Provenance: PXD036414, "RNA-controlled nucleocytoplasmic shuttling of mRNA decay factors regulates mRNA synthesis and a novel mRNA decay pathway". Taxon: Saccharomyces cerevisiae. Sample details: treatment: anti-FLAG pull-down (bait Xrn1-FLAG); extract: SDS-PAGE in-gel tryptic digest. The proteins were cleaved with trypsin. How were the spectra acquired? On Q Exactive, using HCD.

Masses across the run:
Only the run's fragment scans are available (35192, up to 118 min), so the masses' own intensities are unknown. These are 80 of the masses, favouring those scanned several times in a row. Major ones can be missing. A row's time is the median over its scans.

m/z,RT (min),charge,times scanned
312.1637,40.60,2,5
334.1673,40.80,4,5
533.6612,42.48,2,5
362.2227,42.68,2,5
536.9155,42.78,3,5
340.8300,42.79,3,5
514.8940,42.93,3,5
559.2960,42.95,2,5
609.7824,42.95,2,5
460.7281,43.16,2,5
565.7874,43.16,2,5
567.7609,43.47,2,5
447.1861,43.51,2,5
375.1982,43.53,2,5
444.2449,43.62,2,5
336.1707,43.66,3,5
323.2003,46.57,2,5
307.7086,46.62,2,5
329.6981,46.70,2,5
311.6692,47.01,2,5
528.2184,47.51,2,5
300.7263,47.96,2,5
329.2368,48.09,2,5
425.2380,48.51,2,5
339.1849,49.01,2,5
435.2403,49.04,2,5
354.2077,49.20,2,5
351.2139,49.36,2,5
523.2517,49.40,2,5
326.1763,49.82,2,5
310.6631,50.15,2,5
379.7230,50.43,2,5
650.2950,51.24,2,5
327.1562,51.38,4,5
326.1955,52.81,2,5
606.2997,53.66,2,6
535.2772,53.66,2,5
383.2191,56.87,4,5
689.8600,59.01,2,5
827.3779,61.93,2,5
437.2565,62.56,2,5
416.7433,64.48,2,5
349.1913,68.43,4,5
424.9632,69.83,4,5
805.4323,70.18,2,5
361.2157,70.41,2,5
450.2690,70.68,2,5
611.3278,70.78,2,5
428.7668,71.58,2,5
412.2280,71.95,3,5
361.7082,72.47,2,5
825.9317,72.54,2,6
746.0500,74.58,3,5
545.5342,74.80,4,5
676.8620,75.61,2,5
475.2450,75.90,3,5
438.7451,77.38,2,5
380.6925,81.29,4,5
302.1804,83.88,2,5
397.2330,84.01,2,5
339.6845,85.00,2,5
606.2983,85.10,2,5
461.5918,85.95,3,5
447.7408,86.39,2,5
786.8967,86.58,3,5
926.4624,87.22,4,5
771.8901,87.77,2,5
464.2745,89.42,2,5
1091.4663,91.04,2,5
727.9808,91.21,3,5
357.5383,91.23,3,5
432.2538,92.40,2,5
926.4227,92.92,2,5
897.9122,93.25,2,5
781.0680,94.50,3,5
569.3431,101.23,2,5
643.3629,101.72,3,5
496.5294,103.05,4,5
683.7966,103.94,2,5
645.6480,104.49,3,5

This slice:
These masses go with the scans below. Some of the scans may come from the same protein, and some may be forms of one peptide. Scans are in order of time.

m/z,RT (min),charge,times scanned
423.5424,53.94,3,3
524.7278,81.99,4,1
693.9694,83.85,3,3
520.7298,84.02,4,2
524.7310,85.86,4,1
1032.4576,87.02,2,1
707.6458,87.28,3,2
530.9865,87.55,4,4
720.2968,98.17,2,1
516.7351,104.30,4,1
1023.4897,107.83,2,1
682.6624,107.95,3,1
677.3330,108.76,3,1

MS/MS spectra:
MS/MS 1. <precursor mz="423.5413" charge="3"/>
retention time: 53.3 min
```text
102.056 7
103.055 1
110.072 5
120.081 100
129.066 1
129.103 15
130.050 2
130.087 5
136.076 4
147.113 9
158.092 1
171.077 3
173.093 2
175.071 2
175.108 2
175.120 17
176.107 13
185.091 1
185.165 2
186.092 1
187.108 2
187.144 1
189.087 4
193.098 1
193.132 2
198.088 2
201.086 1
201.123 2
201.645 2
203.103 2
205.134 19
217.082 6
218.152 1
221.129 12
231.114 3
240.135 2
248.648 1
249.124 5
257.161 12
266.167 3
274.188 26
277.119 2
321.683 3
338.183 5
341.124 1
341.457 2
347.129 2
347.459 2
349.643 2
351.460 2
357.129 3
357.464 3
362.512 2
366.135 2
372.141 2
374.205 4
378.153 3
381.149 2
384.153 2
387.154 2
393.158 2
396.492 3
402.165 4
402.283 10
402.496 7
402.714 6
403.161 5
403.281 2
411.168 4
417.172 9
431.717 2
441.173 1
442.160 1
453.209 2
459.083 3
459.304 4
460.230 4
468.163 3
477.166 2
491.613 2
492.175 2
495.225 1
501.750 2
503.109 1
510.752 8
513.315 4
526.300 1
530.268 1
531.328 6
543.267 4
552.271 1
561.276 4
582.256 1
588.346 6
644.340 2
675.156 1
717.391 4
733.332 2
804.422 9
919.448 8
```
Likeliest peptide: FTTDSE[+57.0215]EKVR (very likely, 85%) / anything else (long shot, 15%)
Source protein: 5'-3' exoribonuclease 1 (XRN1, P22147)
Peaks accounted for: 102.056 (imm(E)) | 120.081 (imm(F)) | 158.092 (y_1-NH3) | 175.108 (int(TT-CO)) | 175.120 (y_1) | 185.091 (int(TT-H2O)) | 189.087 (int(TD-CO)) | 193.132 (y_3-NH3^2) | 201.645 (y_3^2) | 203.103 (int(TT)) | 217.082 (int(TD)) | 221.129 (a_2) | 231.114 (b_2-H2O) | 249.124 (b_2) | 257.161 (y_2-NH3) | 266.167 (y_4^2) | 274.188 (y_2) | 402.283 (y_3) | 402.714 (y_6^2) | 460.230 (y_7^2) | 501.750 (y_8-H2O^2) | 510.752 (y_8^2) | 513.315 (y_4-H2O) | 531.328 (y_4) | 552.271 (y_9-H2O^2) | 561.276 (y_9^2) | 717.391 (y_5) | 804.422 (y_6) | 919.448 (y_7)

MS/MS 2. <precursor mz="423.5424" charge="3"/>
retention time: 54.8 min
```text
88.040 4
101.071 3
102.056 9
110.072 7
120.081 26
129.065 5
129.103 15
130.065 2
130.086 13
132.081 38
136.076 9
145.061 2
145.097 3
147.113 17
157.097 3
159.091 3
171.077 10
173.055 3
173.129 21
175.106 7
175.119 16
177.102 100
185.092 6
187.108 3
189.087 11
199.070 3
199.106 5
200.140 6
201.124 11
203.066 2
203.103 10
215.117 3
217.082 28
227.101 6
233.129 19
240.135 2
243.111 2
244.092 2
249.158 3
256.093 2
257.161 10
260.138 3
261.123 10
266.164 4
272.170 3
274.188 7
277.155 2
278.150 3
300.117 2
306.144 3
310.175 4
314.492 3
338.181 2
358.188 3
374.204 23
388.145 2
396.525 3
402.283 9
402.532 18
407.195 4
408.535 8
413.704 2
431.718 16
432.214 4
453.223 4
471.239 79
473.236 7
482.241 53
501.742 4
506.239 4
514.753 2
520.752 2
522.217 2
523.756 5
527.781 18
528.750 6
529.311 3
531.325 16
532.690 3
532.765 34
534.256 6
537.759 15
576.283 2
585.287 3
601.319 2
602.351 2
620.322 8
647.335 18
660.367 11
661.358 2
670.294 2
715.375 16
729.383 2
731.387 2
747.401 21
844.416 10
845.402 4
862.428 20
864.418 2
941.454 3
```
The same precursor as scan 1. A modification may sit on another residue here, which would move the fragments between the two sites. Recurring here: that scan's y_1, y_2, y_3, y_4 and y_4^2.
Likeliest peptide: [+57.0215]-FTTDSEEKVR (very likely, 90%)
Source protein: 5'-3' exoribonuclease 1 (XRN1, P22147)
Peaks accounted for: 88.040 (imm(D)) | 102.056 (imm(E)) | 120.081 (imm(F)) | 175.106 (int(TT-CO)) | 175.119 (y_1) | 177.102 (a_1) | 185.092 (int(TT-H2O)) | 189.087 (int(TD-CO)) | 199.070 (int(TD-H2O)) | 203.066 (int(DS)) | 203.103 (int(TT)) | 217.082 (int(TD)) | 257.161 (y_2-NH3) | 266.164 (y_4^2) | 274.188 (y_2) | 278.150 (a_2) | 306.144 (b_2) | 374.204 (y_6^2) | 402.283 (y_3) | 407.195 (b_3) | 431.718 (y_7^2) | 473.236 (y_8-H2O^2) | 482.241 (y_8^2) | 522.217 (b_4) | 523.756 (y_9-H2O^2) | 531.325 (y_4) | 532.765 (y_9^2) | 660.367 (y_5) | 729.383 (y_6-H2O) | 747.401 (y_6) | 844.416 (y_7-H2O) | 845.402 (y_7-NH3) | 862.428 (y_7)

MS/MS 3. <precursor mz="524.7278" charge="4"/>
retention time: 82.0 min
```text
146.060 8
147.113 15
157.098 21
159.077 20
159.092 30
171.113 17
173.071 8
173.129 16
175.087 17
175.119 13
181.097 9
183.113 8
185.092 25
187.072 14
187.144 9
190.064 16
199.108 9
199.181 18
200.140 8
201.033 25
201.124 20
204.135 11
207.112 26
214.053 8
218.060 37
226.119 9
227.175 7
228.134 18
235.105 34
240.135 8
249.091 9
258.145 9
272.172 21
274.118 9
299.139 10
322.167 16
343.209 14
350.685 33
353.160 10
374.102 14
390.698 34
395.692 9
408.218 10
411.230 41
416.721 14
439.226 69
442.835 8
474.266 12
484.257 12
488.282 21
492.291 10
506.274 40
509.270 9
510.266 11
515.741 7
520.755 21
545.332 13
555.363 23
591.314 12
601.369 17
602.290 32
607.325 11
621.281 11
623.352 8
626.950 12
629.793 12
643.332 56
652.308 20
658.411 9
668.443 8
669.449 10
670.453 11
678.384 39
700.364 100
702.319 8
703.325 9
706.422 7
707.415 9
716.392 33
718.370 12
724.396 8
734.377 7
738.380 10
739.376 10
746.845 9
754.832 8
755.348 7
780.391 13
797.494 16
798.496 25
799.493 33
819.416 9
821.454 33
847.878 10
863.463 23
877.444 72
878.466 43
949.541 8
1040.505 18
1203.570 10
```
Likeliest peptide: GC[+57.0215]PSWSW[+31.9898]YYPHHYAPR (likely, 70%) / GC[+57.0215]PSW[+31.9898]SWYYPHHYAPR (long shot, 15%)
Source protein: 5'-3' exoribonuclease 1 (XRN1, P22147)
Peaks accounted for, assuming the first: 159.092 (imm(W)) | 175.119 (y_1) | 190.064 (a_2) | 218.060 (b_2) | 272.172 (y_2) | 322.167 (y_5^2) | 343.209 (y_3) | 390.698 (y_6^2) | 439.226 (y_7^2) | 506.274 (y_4) | 520.755 (y_8^2) | 602.290 (y_9^2) | 626.950 (y_14^3) | 643.332 (y_5) | 754.832 (y_11^2) | 780.391 (y_6) | 847.878 (y_12^2) | 877.444 (y_7) | 1040.505 (y_8) | 1203.570 (y_9)

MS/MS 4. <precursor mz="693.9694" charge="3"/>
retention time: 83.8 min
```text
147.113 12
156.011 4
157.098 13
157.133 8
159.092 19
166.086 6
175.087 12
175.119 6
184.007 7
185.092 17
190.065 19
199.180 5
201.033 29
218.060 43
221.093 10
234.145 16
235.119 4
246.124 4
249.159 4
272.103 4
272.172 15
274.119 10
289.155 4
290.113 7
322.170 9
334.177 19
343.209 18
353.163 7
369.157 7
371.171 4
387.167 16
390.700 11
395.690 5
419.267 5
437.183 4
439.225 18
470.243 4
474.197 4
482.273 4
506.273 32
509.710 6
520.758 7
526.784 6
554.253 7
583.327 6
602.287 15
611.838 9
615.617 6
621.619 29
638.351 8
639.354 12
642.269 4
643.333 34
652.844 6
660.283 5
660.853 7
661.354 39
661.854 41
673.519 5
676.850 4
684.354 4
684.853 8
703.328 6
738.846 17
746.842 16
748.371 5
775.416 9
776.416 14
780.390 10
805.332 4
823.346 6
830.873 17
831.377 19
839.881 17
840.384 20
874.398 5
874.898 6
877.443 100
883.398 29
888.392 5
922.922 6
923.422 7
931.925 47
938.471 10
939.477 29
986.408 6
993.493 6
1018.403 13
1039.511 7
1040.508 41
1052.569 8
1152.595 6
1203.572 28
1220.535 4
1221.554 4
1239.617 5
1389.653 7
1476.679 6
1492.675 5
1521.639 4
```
Likeliest peptide: GC[+57.0215]PSWSW[+15.9949]YYPHHYAPR (toss-up, 50%) / GC[+57.0215]PSW[+15.9949]SWYYPHHYAPR (long shot, 25%) / anything else (long shot, 25%)
Source protein: 5'-3' exoribonuclease 1 (XRN1, P22147), if the peptide is right
Peaks accounted for, assuming the first: 157.098 (int(PS-CO)) | 159.092 (imm(W)) | 175.119 (y_1) | 185.092 (int(PS)) | 190.065 (a_2) | 218.060 (b_2) | 235.119 (int(PH)) | 246.124 (int(SW-CO)) | 272.103 (int(SW[+15.9949]-H2O)) | 272.172 (y_2) | 274.119 (int(SW)) | 290.113 (int(SW[+15.9949])) | 322.170 (y_5^2) | 343.209 (y_3) | 353.163 (int(PSW-H2O)) | 371.171 (int(PSW)) | 390.700 (y_6^2) | 439.225 (y_7^2) | 506.273 (y_4) | 520.758 (y_8^2) | 602.287 (y_9^2) | 621.619 (y_14^3) | 643.333 (y_5) | 660.283 (int(PSWSW[+15.9949])) | 703.328 (y_10^2) | 746.842 (y_11^2) | 780.390 (y_6) | 823.346 (int(PSWSW[+15.9949]Y)) | 830.873 (y_12-H2O^2) | 831.377 (y_12-H2O^2 M+1) | 839.881 (y_12^2) | 840.384 (y_12^2 M+1) | 874.398 (y_13-H2O^2) | 874.898 (y_13-H2O^2 M+1) | 877.443 (y_7) | 883.398 (y_13^2) | 922.922 (y_14-H2O^2) | 923.422 (y_14-H2O^2 M+1) | 931.925 (y_14^2) | 1040.508 (y_8) | 1203.572 (y_9) | 1492.675 (y_11)

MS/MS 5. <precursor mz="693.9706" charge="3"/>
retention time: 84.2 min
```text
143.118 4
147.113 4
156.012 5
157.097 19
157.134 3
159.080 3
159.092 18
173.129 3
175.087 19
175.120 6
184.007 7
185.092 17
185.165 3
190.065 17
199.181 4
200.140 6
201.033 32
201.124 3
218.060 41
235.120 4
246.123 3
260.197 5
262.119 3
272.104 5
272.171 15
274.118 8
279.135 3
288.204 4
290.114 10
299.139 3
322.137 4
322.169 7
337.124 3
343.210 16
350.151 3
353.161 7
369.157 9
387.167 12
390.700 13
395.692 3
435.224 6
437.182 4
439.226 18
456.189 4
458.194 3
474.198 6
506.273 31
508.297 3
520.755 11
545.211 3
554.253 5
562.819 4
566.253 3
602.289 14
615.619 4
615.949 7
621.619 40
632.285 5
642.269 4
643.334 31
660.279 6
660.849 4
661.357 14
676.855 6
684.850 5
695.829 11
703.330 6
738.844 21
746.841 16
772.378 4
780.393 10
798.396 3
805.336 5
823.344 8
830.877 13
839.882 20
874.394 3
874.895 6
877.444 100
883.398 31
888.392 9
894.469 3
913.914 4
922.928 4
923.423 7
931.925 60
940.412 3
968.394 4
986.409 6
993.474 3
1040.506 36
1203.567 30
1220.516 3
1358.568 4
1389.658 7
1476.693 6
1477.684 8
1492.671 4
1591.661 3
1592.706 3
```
Likeliest peptide: GC[+57.0215]PSWSW[+15.9949]YYPHHYAPR (toss-up, 50%) / GC[+57.0215]PSW[+15.9949]SWYYPHHYAPR (long shot, 20%) / anything else (long shot, 30%)
Source protein: 5'-3' exoribonuclease 1 (XRN1, P22147), if the peptide is right
Peaks accounted for, assuming the first: 157.097 (int(PS-CO)) | 159.092 (imm(W)) | 175.120 (y_1) | 185.092 (int(PS)) | 190.065 (a_2) | 218.060 (b_2) | 235.120 (int(PH)) | 246.123 (int(SW-CO)) | 262.119 (int(SW[+15.9949]-CO)) | 272.104 (int(SW[+15.9949]-H2O)) | 272.171 (y_2) | 274.118 (int(SW)) | 290.114 (int(SW[+15.9949])) | 322.169 (y_5^2) | 343.210 (y_3) | 390.700 (y_6^2) | 439.226 (y_7^2) | 506.273 (y_4) | 520.755 (y_8^2) | 602.289 (y_9^2) | 621.619 (y_14^3) | 643.334 (y_5) | 660.279 (int(PSWSW[+15.9949])) | 703.330 (y_10^2) | 746.841 (y_11^2) | 780.393 (y_6) | 823.344 (int(PSWSW[+15.9949]Y)) | 830.877 (y_12-H2O^2) | 839.882 (y_12^2) | 874.394 (y_13-H2O^2) | 877.444 (y_7) | 883.398 (y_13^2) | 922.928 (y_14-H2O^2) | 923.423 (y_14-H2O^2 M+1) | 931.925 (y_14^2) | 1040.506 (y_8) | 1203.567 (y_9) | 1492.671 (y_11)

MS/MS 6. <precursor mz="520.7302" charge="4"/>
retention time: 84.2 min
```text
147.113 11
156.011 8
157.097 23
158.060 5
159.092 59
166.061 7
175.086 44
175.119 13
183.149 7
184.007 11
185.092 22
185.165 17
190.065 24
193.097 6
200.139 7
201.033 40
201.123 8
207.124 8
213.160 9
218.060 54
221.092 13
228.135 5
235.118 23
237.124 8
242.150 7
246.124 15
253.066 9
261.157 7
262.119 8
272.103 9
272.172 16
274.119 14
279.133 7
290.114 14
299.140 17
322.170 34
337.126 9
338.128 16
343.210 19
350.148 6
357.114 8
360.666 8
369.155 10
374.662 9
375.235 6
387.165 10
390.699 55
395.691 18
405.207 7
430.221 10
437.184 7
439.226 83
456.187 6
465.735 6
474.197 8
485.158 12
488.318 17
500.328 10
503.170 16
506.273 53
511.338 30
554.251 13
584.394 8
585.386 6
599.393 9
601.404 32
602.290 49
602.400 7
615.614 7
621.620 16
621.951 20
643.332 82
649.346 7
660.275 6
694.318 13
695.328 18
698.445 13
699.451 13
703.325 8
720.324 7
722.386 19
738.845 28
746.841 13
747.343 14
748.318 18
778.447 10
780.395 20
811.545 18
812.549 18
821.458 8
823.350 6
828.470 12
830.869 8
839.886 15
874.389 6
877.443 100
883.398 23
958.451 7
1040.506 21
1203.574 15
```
Likeliest peptide: GC[+57.0215]PSW[+15.9949]SWYYPHHYAPR (toss-up, 50%) / GC[+57.0215]PSWSW[+15.9949]YYPHHYAPR (long shot, 25%) / anything else (long shot, 25%)
Source protein: 5'-3' exoribonuclease 1 (XRN1, P22147), if the peptide is right
Peaks accounted for, assuming the first: 157.097 (int(PS-CO)) | 159.092 (imm(W)) | 175.119 (y_1) | 185.092 (int(PS)) | 190.065 (a_2) | 207.124 (int(PH-CO)) | 218.060 (b_2) | 235.118 (int(PH)) | 246.124 (int(SW-CO)) | 262.119 (int(SW[+15.9949]-CO)) | 272.103 (int(SW[+15.9949]-H2O)) | 272.172 (y_2) | 274.119 (int(SW)) | 290.114 (int(SW[+15.9949])) | 322.170 (y_5^2) | 343.210 (y_3) | 350.148 (int(WY)) | 369.155 (int(PSW[+15.9949]-H2O)) | 387.165 (int(PSW[+15.9949])) | 390.699 (y_6^2) | 437.184 (int(SWY)) | 439.226 (y_7^2) | 474.197 (int(PSW[+15.9949]S)) | 506.273 (y_4) | 602.290 (y_9^2) | 621.620 (y_14^3) | 621.951 (y_14^3 M+1) | 643.332 (y_5) | 660.275 (int(PSW[+15.9949]SW)) | 695.328 (y_10^2) | 738.845 (y_11^2) | 780.395 (y_6) | 839.886 (y_12^2) | 874.389 (y_13-H2O^2) | 877.443 (y_7) | 883.398 (y_13^2) | 1040.506 (y_8) | 1203.574 (y_9)

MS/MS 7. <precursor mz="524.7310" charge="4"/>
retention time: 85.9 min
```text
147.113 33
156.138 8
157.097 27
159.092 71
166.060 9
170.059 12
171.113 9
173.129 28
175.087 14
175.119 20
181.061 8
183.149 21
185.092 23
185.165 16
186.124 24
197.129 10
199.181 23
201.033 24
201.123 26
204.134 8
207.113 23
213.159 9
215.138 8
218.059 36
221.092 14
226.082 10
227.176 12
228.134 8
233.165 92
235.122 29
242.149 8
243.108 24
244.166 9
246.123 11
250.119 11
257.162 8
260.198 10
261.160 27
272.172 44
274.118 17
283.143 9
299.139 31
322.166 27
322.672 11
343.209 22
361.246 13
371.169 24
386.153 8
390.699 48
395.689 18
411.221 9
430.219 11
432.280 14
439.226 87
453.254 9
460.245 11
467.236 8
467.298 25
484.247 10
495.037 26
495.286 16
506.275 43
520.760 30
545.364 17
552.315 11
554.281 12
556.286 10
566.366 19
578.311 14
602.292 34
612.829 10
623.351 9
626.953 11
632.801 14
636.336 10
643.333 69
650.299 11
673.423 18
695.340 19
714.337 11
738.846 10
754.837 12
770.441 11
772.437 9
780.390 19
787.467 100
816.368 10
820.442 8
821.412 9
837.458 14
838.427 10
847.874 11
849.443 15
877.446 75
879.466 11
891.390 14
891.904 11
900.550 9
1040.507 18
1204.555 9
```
Likeliest peptide: GC[+57.0215]PSW[+31.9898]SWYYPHHYAPR (likely, 70%) / GC[+57.0215]PSWSW[+31.9898]YYPHHYAPR (long shot, 20%) / anything else (long shot, 10%)
Source protein: 5'-3' exoribonuclease 1 (XRN1, P22147)
Peaks accounted for, assuming the first: 159.092 (imm(W)) | 175.119 (y_1) | 218.059 (b_2) | 272.172 (y_2) | 322.166 (y_5^2) | 343.209 (y_3) | 390.699 (y_6^2) | 439.226 (y_7^2) | 506.275 (y_4) | 520.760 (y_8^2) | 602.292 (y_9^2) | 626.953 (y_14^3) | 643.333 (y_5) | 738.846 (y_11^2) | 780.390 (y_6) | 847.874 (y_12^2) | 877.446 (y_7) | 891.390 (y_13^2) | 1040.507 (y_8)

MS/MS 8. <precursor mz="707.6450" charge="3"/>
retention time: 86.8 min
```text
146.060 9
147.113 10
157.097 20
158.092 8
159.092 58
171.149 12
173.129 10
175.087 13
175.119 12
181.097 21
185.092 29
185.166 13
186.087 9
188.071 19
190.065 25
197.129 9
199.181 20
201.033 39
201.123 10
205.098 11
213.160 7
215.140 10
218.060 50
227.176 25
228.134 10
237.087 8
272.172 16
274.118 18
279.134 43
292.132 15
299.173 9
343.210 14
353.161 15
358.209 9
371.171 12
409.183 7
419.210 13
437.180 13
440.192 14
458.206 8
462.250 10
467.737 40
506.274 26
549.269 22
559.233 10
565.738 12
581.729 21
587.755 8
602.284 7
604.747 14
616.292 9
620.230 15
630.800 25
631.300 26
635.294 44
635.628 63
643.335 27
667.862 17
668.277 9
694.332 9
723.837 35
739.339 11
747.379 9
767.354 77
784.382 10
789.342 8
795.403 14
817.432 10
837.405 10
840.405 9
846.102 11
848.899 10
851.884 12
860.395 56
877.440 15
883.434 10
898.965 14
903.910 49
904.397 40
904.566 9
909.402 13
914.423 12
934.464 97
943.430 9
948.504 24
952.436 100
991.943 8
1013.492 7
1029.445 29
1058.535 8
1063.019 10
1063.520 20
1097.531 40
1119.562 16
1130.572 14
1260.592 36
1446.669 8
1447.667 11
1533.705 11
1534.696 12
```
Likeliest peptide: GC[+57.0215]PSWSWYYPH[+57.0215]HYAPR (very likely, 85%) / anything else (long shot, 15%)
Source protein: 5'-3' exoribonuclease 1 (XRN1, P22147)
Peaks accounted for: 157.097 (int(PS-CO)) | 158.092 (y_1-NH3) | 159.092 (imm(W)) | 175.119 (y_1) | 185.092 (int(PS)) | 190.065 (a_2) | 218.060 (b_2) | 272.172 (y_2) | 274.118 (int(SW)) | 343.210 (y_3) | 353.161 (int(PSW-H2O)) | 371.171 (int(PSW)) | 419.210 (y_6^2) | 437.180 (int(SWY)) | 458.206 (int(PSWS)) | 467.737 (y_7^2) | 506.274 (y_4) | 549.269 (y_8^2) | 630.800 (y_9^2) | 631.300 (y_9^2 M+1) | 635.294 (y_14^3) | 635.628 (y_14^3 M+1) | 643.335 (y_5) | 723.837 (y_10^2) | 767.354 (y_11^2) | 837.405 (y_6) | 851.884 (y_12-NH3^2) | 860.395 (y_12^2) | 903.910 (y_13^2) | 934.464 (y_7) | 943.430 (y_14-H2O^2) | 952.436 (y_14^2) | 1097.531 (y_8) | 1260.592 (y_9) | 1446.669 (y_10) | 1447.667 (y_10 M+1) | 1533.705 (y_11) | 1534.696 (y_11 M+1)

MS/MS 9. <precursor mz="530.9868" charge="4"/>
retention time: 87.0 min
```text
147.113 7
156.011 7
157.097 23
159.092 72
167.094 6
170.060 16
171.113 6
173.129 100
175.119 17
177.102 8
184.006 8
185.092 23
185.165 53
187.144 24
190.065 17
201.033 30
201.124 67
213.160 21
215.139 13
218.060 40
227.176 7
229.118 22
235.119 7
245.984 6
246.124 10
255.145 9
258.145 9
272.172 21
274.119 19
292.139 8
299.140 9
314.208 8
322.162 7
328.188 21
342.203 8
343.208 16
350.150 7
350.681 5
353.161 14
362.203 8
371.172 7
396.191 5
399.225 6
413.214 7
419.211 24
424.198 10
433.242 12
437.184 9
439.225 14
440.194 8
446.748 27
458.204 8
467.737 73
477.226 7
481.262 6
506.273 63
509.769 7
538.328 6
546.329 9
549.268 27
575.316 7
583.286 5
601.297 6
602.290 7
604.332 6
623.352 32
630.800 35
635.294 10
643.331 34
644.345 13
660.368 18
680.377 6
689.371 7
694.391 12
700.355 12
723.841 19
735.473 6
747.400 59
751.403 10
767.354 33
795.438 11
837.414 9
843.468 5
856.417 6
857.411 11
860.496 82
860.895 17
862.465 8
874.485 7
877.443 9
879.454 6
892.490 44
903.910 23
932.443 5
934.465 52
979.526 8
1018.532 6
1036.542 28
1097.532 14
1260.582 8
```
The same neutral mass as scan 8, at another charge and at about the same time. A modification may sit on another residue here, which would move the fragments between the two sites. The peaks in common include that scan's y_8, y_8^2, y_9, y_9^2, y_10^2, y_11^2, y_13^2 and y_14^3.
Likeliest peptide: GC[+57.0215]PSWSWYYPHH[+57.0215]YAPR (likely, 75%) / GC[+57.0215]PSWSWYYPH[+57.0215]HYAPR (long shot, 10%)
Source protein: 5'-3' exoribonuclease 1 (XRN1, P22147)
Peaks accounted for, assuming the first: 159.092 (imm(W)) | 175.119 (y_1) | 190.065 (a_2) | 218.060 (b_2) | 255.145 (y_2-NH3) | 272.172 (y_2) | 343.208 (y_3) | 350.681 (y_5^2) | 353.161 (int(PSW-H2O)) | 371.172 (int(PSW)) | 419.211 (y_6^2) | 437.184 (int(SWY)) | 458.204 (int(PSWS)) | 467.737 (y_7^2) | 506.273 (y_4) | 549.268 (y_8^2) | 630.800 (y_9^2) | 635.294 (y_14^3) | 700.355 (y_5) | 723.841 (y_10^2) | 767.354 (y_11^2) | 837.414 (y_6) | 903.910 (y_13^2) | 934.465 (y_7) | 1097.532 (y_8) | 1260.582 (y_9)

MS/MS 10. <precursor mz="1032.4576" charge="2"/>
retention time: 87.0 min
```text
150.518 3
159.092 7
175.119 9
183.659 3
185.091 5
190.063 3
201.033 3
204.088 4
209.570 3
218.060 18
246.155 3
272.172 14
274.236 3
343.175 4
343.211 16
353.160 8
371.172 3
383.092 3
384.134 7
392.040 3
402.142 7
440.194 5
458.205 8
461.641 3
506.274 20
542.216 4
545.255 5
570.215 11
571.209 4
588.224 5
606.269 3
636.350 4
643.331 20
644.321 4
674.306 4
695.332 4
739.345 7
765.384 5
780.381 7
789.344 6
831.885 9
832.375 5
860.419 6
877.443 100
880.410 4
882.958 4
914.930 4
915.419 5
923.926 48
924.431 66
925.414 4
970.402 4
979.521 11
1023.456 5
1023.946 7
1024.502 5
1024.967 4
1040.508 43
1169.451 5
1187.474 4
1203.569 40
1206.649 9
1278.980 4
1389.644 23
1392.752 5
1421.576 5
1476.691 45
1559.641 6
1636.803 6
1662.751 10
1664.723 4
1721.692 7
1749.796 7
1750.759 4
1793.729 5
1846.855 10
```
Against scan 8, the neutral mass is about 57.01 Da lighter. The peaks in common include scan 8's b_2, y_1, y_2, y_3, y_4 and y_5. Shifted by that mass: that scan's y_6 to 780.381, y_7 to 877.443, y_8 to 1040.508, y_9 to 1203.569, y_10 to 1389.644.
Likeliest peptide: GC[+57.0215]PSWSWYYPHHYAPR (near certain, 99%)
Source protein: 5'-3' exoribonuclease 1 (XRN1, P22147)
Peaks accounted for: 159.092 (imm(W)) | 175.119 (y_1) | 185.091 (int(PS)) | 190.063 (a_2) | 218.060 (b_2) | 272.172 (y_2) | 343.211 (y_3) | 353.160 (int(PSW-H2O)) | 371.172 (int(PSW)) | 384.134 (b_4-H2O) | 402.142 (b_4) | 458.205 (int(PSWS)) | 506.274 (y_4) | 570.215 (b_5-H2O) | 588.224 (b_5) | 643.331 (y_5) | 695.332 (y_10^2) | 780.381 (y_6) | 831.885 (y_12^2) | 860.419 (y_7-NH3) | 877.443 (y_7) | 914.930 (y_14-H2O^2) | 915.419 (y_14-NH3^2) | 923.926 (y_14^2) | 924.431 (y_14^2 M+1) | 1023.456 (precursor-H2O^2) | 1023.946 (precursor-NH3^2) | 1040.508 (y_8) | 1169.451 (b_9-H2O) | 1187.474 (b_9) | 1203.569 (y_9) | 1389.644 (y_10) | 1421.576 (b_11) | 1476.691 (y_11) | 1662.751 (y_12) | 1721.692 (b_13) | 1749.796 (y_13) | 1846.855 (y_14)

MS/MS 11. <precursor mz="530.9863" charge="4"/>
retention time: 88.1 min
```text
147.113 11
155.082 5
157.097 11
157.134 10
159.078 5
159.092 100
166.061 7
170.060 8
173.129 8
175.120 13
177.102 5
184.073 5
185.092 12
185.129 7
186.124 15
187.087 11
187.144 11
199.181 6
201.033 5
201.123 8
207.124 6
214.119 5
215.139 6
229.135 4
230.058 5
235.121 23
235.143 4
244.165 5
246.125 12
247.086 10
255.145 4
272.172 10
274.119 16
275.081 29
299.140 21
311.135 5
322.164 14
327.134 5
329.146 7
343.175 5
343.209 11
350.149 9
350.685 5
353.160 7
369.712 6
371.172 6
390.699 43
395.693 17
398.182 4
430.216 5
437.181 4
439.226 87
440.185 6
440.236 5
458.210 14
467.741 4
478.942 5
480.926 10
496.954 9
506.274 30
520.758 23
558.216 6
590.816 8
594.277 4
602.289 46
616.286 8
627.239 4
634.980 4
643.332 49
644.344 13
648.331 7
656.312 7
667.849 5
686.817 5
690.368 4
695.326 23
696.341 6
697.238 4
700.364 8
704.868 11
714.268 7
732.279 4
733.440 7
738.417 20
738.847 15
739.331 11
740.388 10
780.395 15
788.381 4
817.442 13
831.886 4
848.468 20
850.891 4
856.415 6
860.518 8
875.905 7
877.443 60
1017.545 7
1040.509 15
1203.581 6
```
The same neutral mass as scan 8, in a different charge state. A modification may sit on another residue here, which would move the fragments between the two sites. The peaks in common include scan 8's y_1, y_2, y_3, y_4 and y_5.
Likeliest peptide: [+57.0215]-GC[+57.0215]PSWSWYYPHHYAPR (very likely, 85%) / anything else (long shot, 15%)
Source protein: 5'-3' exoribonuclease 1 (XRN1, P22147)
Peaks accounted for: 157.097 (int(PS-CO)) | 159.092 (imm(W)) | 175.120 (y_1) | 185.092 (int(PS)) | 207.124 (int(PH-CO)) | 235.121 (int(PH)) | 246.125 (int(SW-CO)) | 247.086 (a_2) | 255.145 (y_2-NH3) | 272.172 (y_2) | 274.119 (int(SW)) | 275.081 (b_2) | 299.140 (int(YY-CO)) | 327.134 (int(YY)) | 343.209 (y_3) | 350.149 (int(WY)) | 353.160 (int(PSW-H2O)) | 371.172 (int(PSW)) | 390.699 (y_6^2) | 398.182 (int(YPH)) | 437.181 (int(SWY)) | 439.226 (y_7^2) | 506.274 (y_4) | 520.758 (y_8^2) | 602.289 (y_9^2) | 616.286 (y_14^3) | 627.239 (b_5-H2O) | 643.332 (y_5) | 686.817 (y_10-NH3^2) | 695.326 (y_10^2) | 714.268 (b_6-H2O) | 732.279 (b_6) | 738.847 (y_11^2) | 780.395 (y_6) | 831.886 (y_12^2) | 877.443 (y_7) | 1040.509 (y_8) | 1203.581 (y_9)

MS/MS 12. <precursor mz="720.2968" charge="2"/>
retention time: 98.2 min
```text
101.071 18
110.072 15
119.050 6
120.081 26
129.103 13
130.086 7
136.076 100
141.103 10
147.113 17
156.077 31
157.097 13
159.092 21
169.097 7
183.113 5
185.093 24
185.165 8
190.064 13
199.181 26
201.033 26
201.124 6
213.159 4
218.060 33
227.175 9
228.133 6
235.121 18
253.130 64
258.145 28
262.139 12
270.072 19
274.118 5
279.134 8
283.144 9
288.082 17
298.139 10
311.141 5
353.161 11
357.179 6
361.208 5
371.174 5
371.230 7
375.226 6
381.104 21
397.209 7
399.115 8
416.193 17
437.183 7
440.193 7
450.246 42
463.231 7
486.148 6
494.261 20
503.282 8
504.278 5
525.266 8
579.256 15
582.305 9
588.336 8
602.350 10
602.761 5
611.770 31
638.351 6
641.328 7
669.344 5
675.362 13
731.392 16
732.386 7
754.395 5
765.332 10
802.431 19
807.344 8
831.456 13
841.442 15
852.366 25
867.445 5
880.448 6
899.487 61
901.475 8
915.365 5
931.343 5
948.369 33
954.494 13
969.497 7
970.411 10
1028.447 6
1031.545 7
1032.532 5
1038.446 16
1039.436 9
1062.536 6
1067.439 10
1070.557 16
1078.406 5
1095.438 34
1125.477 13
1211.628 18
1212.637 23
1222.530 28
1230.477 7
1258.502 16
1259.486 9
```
Against scan 10, this peptide measures about 624.32 Da lighter. Recurring here: that scan's b_2. Shifted by that mass: that scan's y_8 to 416.193 (y_3 here), y_9 to 579.256 (y_4 here), y_10 to 765.332 (y_5 here), y_11 to 852.366 (y_6 here), y_12 to 1038.446 (y_7 here).
Likeliest peptide: GC[+57.0215]PSWSWYYPH (near certain, 99%)
Source protein: 5'-3' exoribonuclease 1 (XRN1, P22147)
Peaks accounted for: 110.072 (imm(H)) | 136.076 (imm(Y)) | 156.077 (y_1) | 159.092 (imm(W)) | 190.064 (a_2) | 218.060 (b_2) | 235.121 (y_2-H2O) | 253.130 (y_2) | 416.193 (y_3) | 437.183 (int(SWY)) | 579.256 (y_4) | 602.761 (y_9-H2O^2) | 611.770 (y_9^2) | 765.332 (y_5) | 807.344 (int(PSWSWY)) | 852.366 (y_6) | 1038.446 (y_7) | 1125.477 (y_8) | 1222.530 (y_9)

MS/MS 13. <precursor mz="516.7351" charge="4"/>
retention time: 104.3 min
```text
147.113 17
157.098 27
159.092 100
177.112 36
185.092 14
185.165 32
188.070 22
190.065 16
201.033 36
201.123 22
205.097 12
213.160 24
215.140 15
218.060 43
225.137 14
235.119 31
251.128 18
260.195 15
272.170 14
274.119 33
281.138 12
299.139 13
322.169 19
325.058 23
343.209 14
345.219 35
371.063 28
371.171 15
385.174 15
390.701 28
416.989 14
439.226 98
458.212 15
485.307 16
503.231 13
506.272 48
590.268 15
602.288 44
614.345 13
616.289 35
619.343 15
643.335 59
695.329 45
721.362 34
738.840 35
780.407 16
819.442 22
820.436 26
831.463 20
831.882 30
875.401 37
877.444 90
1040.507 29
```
The same neutral mass as scan 10, in a different charge state, but 17 min later. The peaks in common include scan 10's y_2, y_3, y_4, y_5, y_7, y_8, y_10^2 and y_12^2.
Likeliest peptide: GC[+57.0215]PSWSWYYPHHYAPR (very likely, 90%)
Source protein: 5'-3' exoribonuclease 1 (XRN1, P22147)
Peaks accounted for: 157.098 (int(PS-CO)) | 159.092 (imm(W)) | 185.092 (int(PS)) | 190.065 (a_2) | 218.060 (b_2) | 235.119 (int(PH)) | 272.170 (y_2) | 274.119 (int(SW)) | 322.169 (y_5^2) | 343.209 (y_3) | 371.171 (int(PSW)) | 390.701 (y_6^2) | 439.226 (y_7^2) | 506.272 (y_4) | 602.288 (y_9^2) | 616.289 (y_14^3) | 643.335 (y_5) | 695.329 (y_10^2) | 738.840 (y_11^2) | 831.882 (y_12^2) | 875.401 (y_13^2) | 877.444 (y_7) | 1040.507 (y_8)

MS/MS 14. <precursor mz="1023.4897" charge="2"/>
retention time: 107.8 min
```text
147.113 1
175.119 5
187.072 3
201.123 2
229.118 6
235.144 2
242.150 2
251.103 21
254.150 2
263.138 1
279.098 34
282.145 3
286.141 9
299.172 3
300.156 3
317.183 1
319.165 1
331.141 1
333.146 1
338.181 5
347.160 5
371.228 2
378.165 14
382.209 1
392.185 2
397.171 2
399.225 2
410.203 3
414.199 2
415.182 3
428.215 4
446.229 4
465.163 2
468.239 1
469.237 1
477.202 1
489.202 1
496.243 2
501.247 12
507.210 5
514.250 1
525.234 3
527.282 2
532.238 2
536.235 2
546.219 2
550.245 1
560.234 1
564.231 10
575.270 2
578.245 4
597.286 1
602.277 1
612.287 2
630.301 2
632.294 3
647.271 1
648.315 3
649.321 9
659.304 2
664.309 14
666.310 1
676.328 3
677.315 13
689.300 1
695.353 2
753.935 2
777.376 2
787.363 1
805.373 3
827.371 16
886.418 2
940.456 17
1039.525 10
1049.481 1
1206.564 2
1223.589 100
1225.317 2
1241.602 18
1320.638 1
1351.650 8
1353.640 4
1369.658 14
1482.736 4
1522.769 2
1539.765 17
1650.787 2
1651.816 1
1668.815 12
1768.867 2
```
Likeliest peptide: DYVEGLQW[+15.9949]VLYYYYR (very likely, 90%)
Source protein: 5'-3' exoribonuclease 1 (XRN1, P22147)
Peaks accounted for: 175.119 (y_1) | 187.072 (int(EG)) | 201.123 (int(VE-CO)) | 229.118 (int(VE)) | 235.144 (int(YV-CO)) | 242.150 (int(LQ)) | 251.103 (a_2) | 263.138 (int(YV)) | 279.098 (b_2) | 282.145 (int(EGL-H2O)) | 286.141 (int(VEG)) | 299.172 (int(GLQ)) | 300.156 (int(EGL)) | 331.141 (int(QW[+15.9949])) | 338.181 (y_2) | 378.165 (b_3) | 392.185 (int(YVE)) | 399.225 (int(VEGL)) | 428.215 (int(EGLQ)) | 489.202 (b_4-H2O) | 501.247 (y_3) | 507.210 (b_4) | 536.235 (a_5) | 546.219 (b_5-H2O) | 564.231 (b_5) | 649.321 (a_6) | 659.304 (b_6-H2O) | 664.309 (y_4) | 677.315 (b_6) | 777.376 (a_7) | 787.363 (b_7-H2O) | 805.373 (b_7) | 827.371 (y_5) | 940.456 (y_6) | 1039.525 (y_7) | 1241.602 (y_8) | 1369.658 (y_9) | 1482.736 (y_10) | 1539.765 (y_11) | 1650.787 (y_12-H2O) | 1668.815 (y_12)

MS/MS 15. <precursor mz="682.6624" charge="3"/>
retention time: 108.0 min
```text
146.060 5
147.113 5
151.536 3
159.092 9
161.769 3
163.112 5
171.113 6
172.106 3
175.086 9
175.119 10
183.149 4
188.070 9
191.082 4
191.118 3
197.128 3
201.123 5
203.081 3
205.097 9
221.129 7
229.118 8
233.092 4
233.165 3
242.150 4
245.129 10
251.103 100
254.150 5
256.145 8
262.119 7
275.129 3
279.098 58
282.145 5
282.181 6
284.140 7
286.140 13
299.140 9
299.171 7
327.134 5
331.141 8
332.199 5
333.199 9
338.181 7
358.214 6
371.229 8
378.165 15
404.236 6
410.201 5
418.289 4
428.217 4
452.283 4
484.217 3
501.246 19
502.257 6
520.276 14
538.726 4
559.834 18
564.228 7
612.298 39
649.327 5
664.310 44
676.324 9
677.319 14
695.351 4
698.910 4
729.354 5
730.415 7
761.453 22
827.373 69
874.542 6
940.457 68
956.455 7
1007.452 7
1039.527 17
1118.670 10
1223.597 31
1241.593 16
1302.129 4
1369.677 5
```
The same neutral mass as scan 14, at another charge and at about the same time. Recurring here: that scan's y_2, y_3, y_4, y_5, y_6, y_7, y_8 and y_9.
Likeliest peptide: DYVEGLQW[+15.9949]VLYYYYR (very likely, 90%)
Source protein: 5'-3' exoribonuclease 1 (XRN1, P22147)
Peaks accounted for: 159.092 (imm(W)) | 171.113 (int(GL)) | 175.119 (y_1) | 201.123 (int(VE-CO)) | 229.118 (int(VE)) | 242.150 (int(LQ)) | 251.103 (a_2) | 279.098 (b_2) | 286.140 (int(VEG)) | 299.140 (int(YY-CO)) | 299.171 (int(GLQ)) | 327.134 (int(YY)) | 331.141 (int(QW[+15.9949])) | 338.181 (y_2) | 378.165 (b_3) | 428.217 (int(EGLQ)) | 484.217 (y_3-NH3) | 501.246 (y_3) | 520.276 (y_7^2) | 564.228 (b_5) | 664.310 (y_4) | 677.319 (b_6) | 827.373 (y_5) | 940.457 (y_6) | 1007.452 (b_8) | 1039.527 (y_7) | 1241.593 (y_8) | 1369.677 (y_9)

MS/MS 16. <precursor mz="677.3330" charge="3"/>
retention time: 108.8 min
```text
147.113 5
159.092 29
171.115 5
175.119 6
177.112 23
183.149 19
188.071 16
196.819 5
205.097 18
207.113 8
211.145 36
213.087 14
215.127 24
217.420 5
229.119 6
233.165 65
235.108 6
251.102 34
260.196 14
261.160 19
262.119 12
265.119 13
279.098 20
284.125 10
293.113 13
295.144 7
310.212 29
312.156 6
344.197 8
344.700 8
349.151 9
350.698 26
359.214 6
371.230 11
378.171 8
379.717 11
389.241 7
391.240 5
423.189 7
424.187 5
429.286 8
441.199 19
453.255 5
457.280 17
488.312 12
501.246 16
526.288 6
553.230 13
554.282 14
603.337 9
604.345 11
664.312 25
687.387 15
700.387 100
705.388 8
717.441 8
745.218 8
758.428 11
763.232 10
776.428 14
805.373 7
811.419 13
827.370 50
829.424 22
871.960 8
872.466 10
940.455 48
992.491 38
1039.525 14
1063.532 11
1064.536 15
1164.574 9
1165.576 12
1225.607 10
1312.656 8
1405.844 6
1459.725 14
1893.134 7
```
Compared with scan 14, the neutral mass is about 15.99 Da lighter. The peaks in common include scan 14's b_3, b_7, y_1, y_3, y_4, y_5, y_6 and y_7. Moved by the same mass: that scan's y_8 to 1225.607.
Likeliest peptide: DYVEGLQWVLYYYYR (very likely, 90%)
Source protein: 5'-3' exoribonuclease 1 (XRN1, P22147)
Peaks accounted for: 159.092 (imm(W)) | 175.119 (y_1) | 251.102 (a_2) | 279.098 (b_2) | 378.171 (b_3) | 501.246 (y_3) | 664.312 (y_4) | 805.373 (b_7) | 827.370 (y_5) | 940.455 (y_6) | 1039.525 (y_7) | 1225.607 (y_8)
Probable second peptide in the scan: FLPLVFFTAYEPDVELK (3+, m/z 676.70): 147.113 (y_1) | 260.196 (y_2) | 261.160 (b_2) | 389.241 (y_3) | 488.312 (y_4) | 603.337 (y_5) | 700.387 (y_6) | 992.491 (y_8) | 1063.532 (y_9) | 1164.574 (y_10)

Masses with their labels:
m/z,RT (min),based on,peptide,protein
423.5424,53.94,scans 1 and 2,[+57.0215]-FTTDSEEKVR,XRN1
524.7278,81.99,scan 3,GC[+57.0215]PSWSW[+31.9898]YYPHHYAPR (site uncertain),XRN1
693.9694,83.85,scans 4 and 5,GC[+57.0215]PSWSW[+15.9949]YYPHHYAPR (uncertain),"XRN1, if the peptide is right"
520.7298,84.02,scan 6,GC[+57.0215]PSW[+15.9949]SWYYPHHYAPR (uncertain),"XRN1, if the peptide is right"
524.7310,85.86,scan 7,GC[+57.0215]PSW[+31.9898]SWYYPHHYAPR (site uncertain),XRN1
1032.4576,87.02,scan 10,GC[+57.0215]PSWSWYYPHHYAPR,XRN1
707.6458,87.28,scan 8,GC[+57.0215]PSWSWYYPH[+57.0215]HYAPR,XRN1
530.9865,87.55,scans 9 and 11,[+57.0215]-GC[+57.0215]PSWSWYYPHHYAPR,XRN1
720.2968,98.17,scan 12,GC[+57.0215]PSWSWYYPH,XRN1
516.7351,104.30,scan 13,GC[+57.0215]PSWSWYYPHHYAPR,XRN1
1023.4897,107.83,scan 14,DYVEGLQW[+15.9949]VLYYYYR,XRN1
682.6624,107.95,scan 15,DYVEGLQW[+15.9949]VLYYYYR,XRN1
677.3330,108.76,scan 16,DYVEGLQWVLYYYYR,XRN1

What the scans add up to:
- Scans 1, 2, 3, 7, 8, 9, 10, 11, 12, 13, 14, 15 and 16: 4 peptides of 5'-3' exoribonuclease 1 (XRN1, P22147). These scans cover residues 522-531 and 536-566 of its 1528 residues. Scans 4, 5 and 6 may belong here too.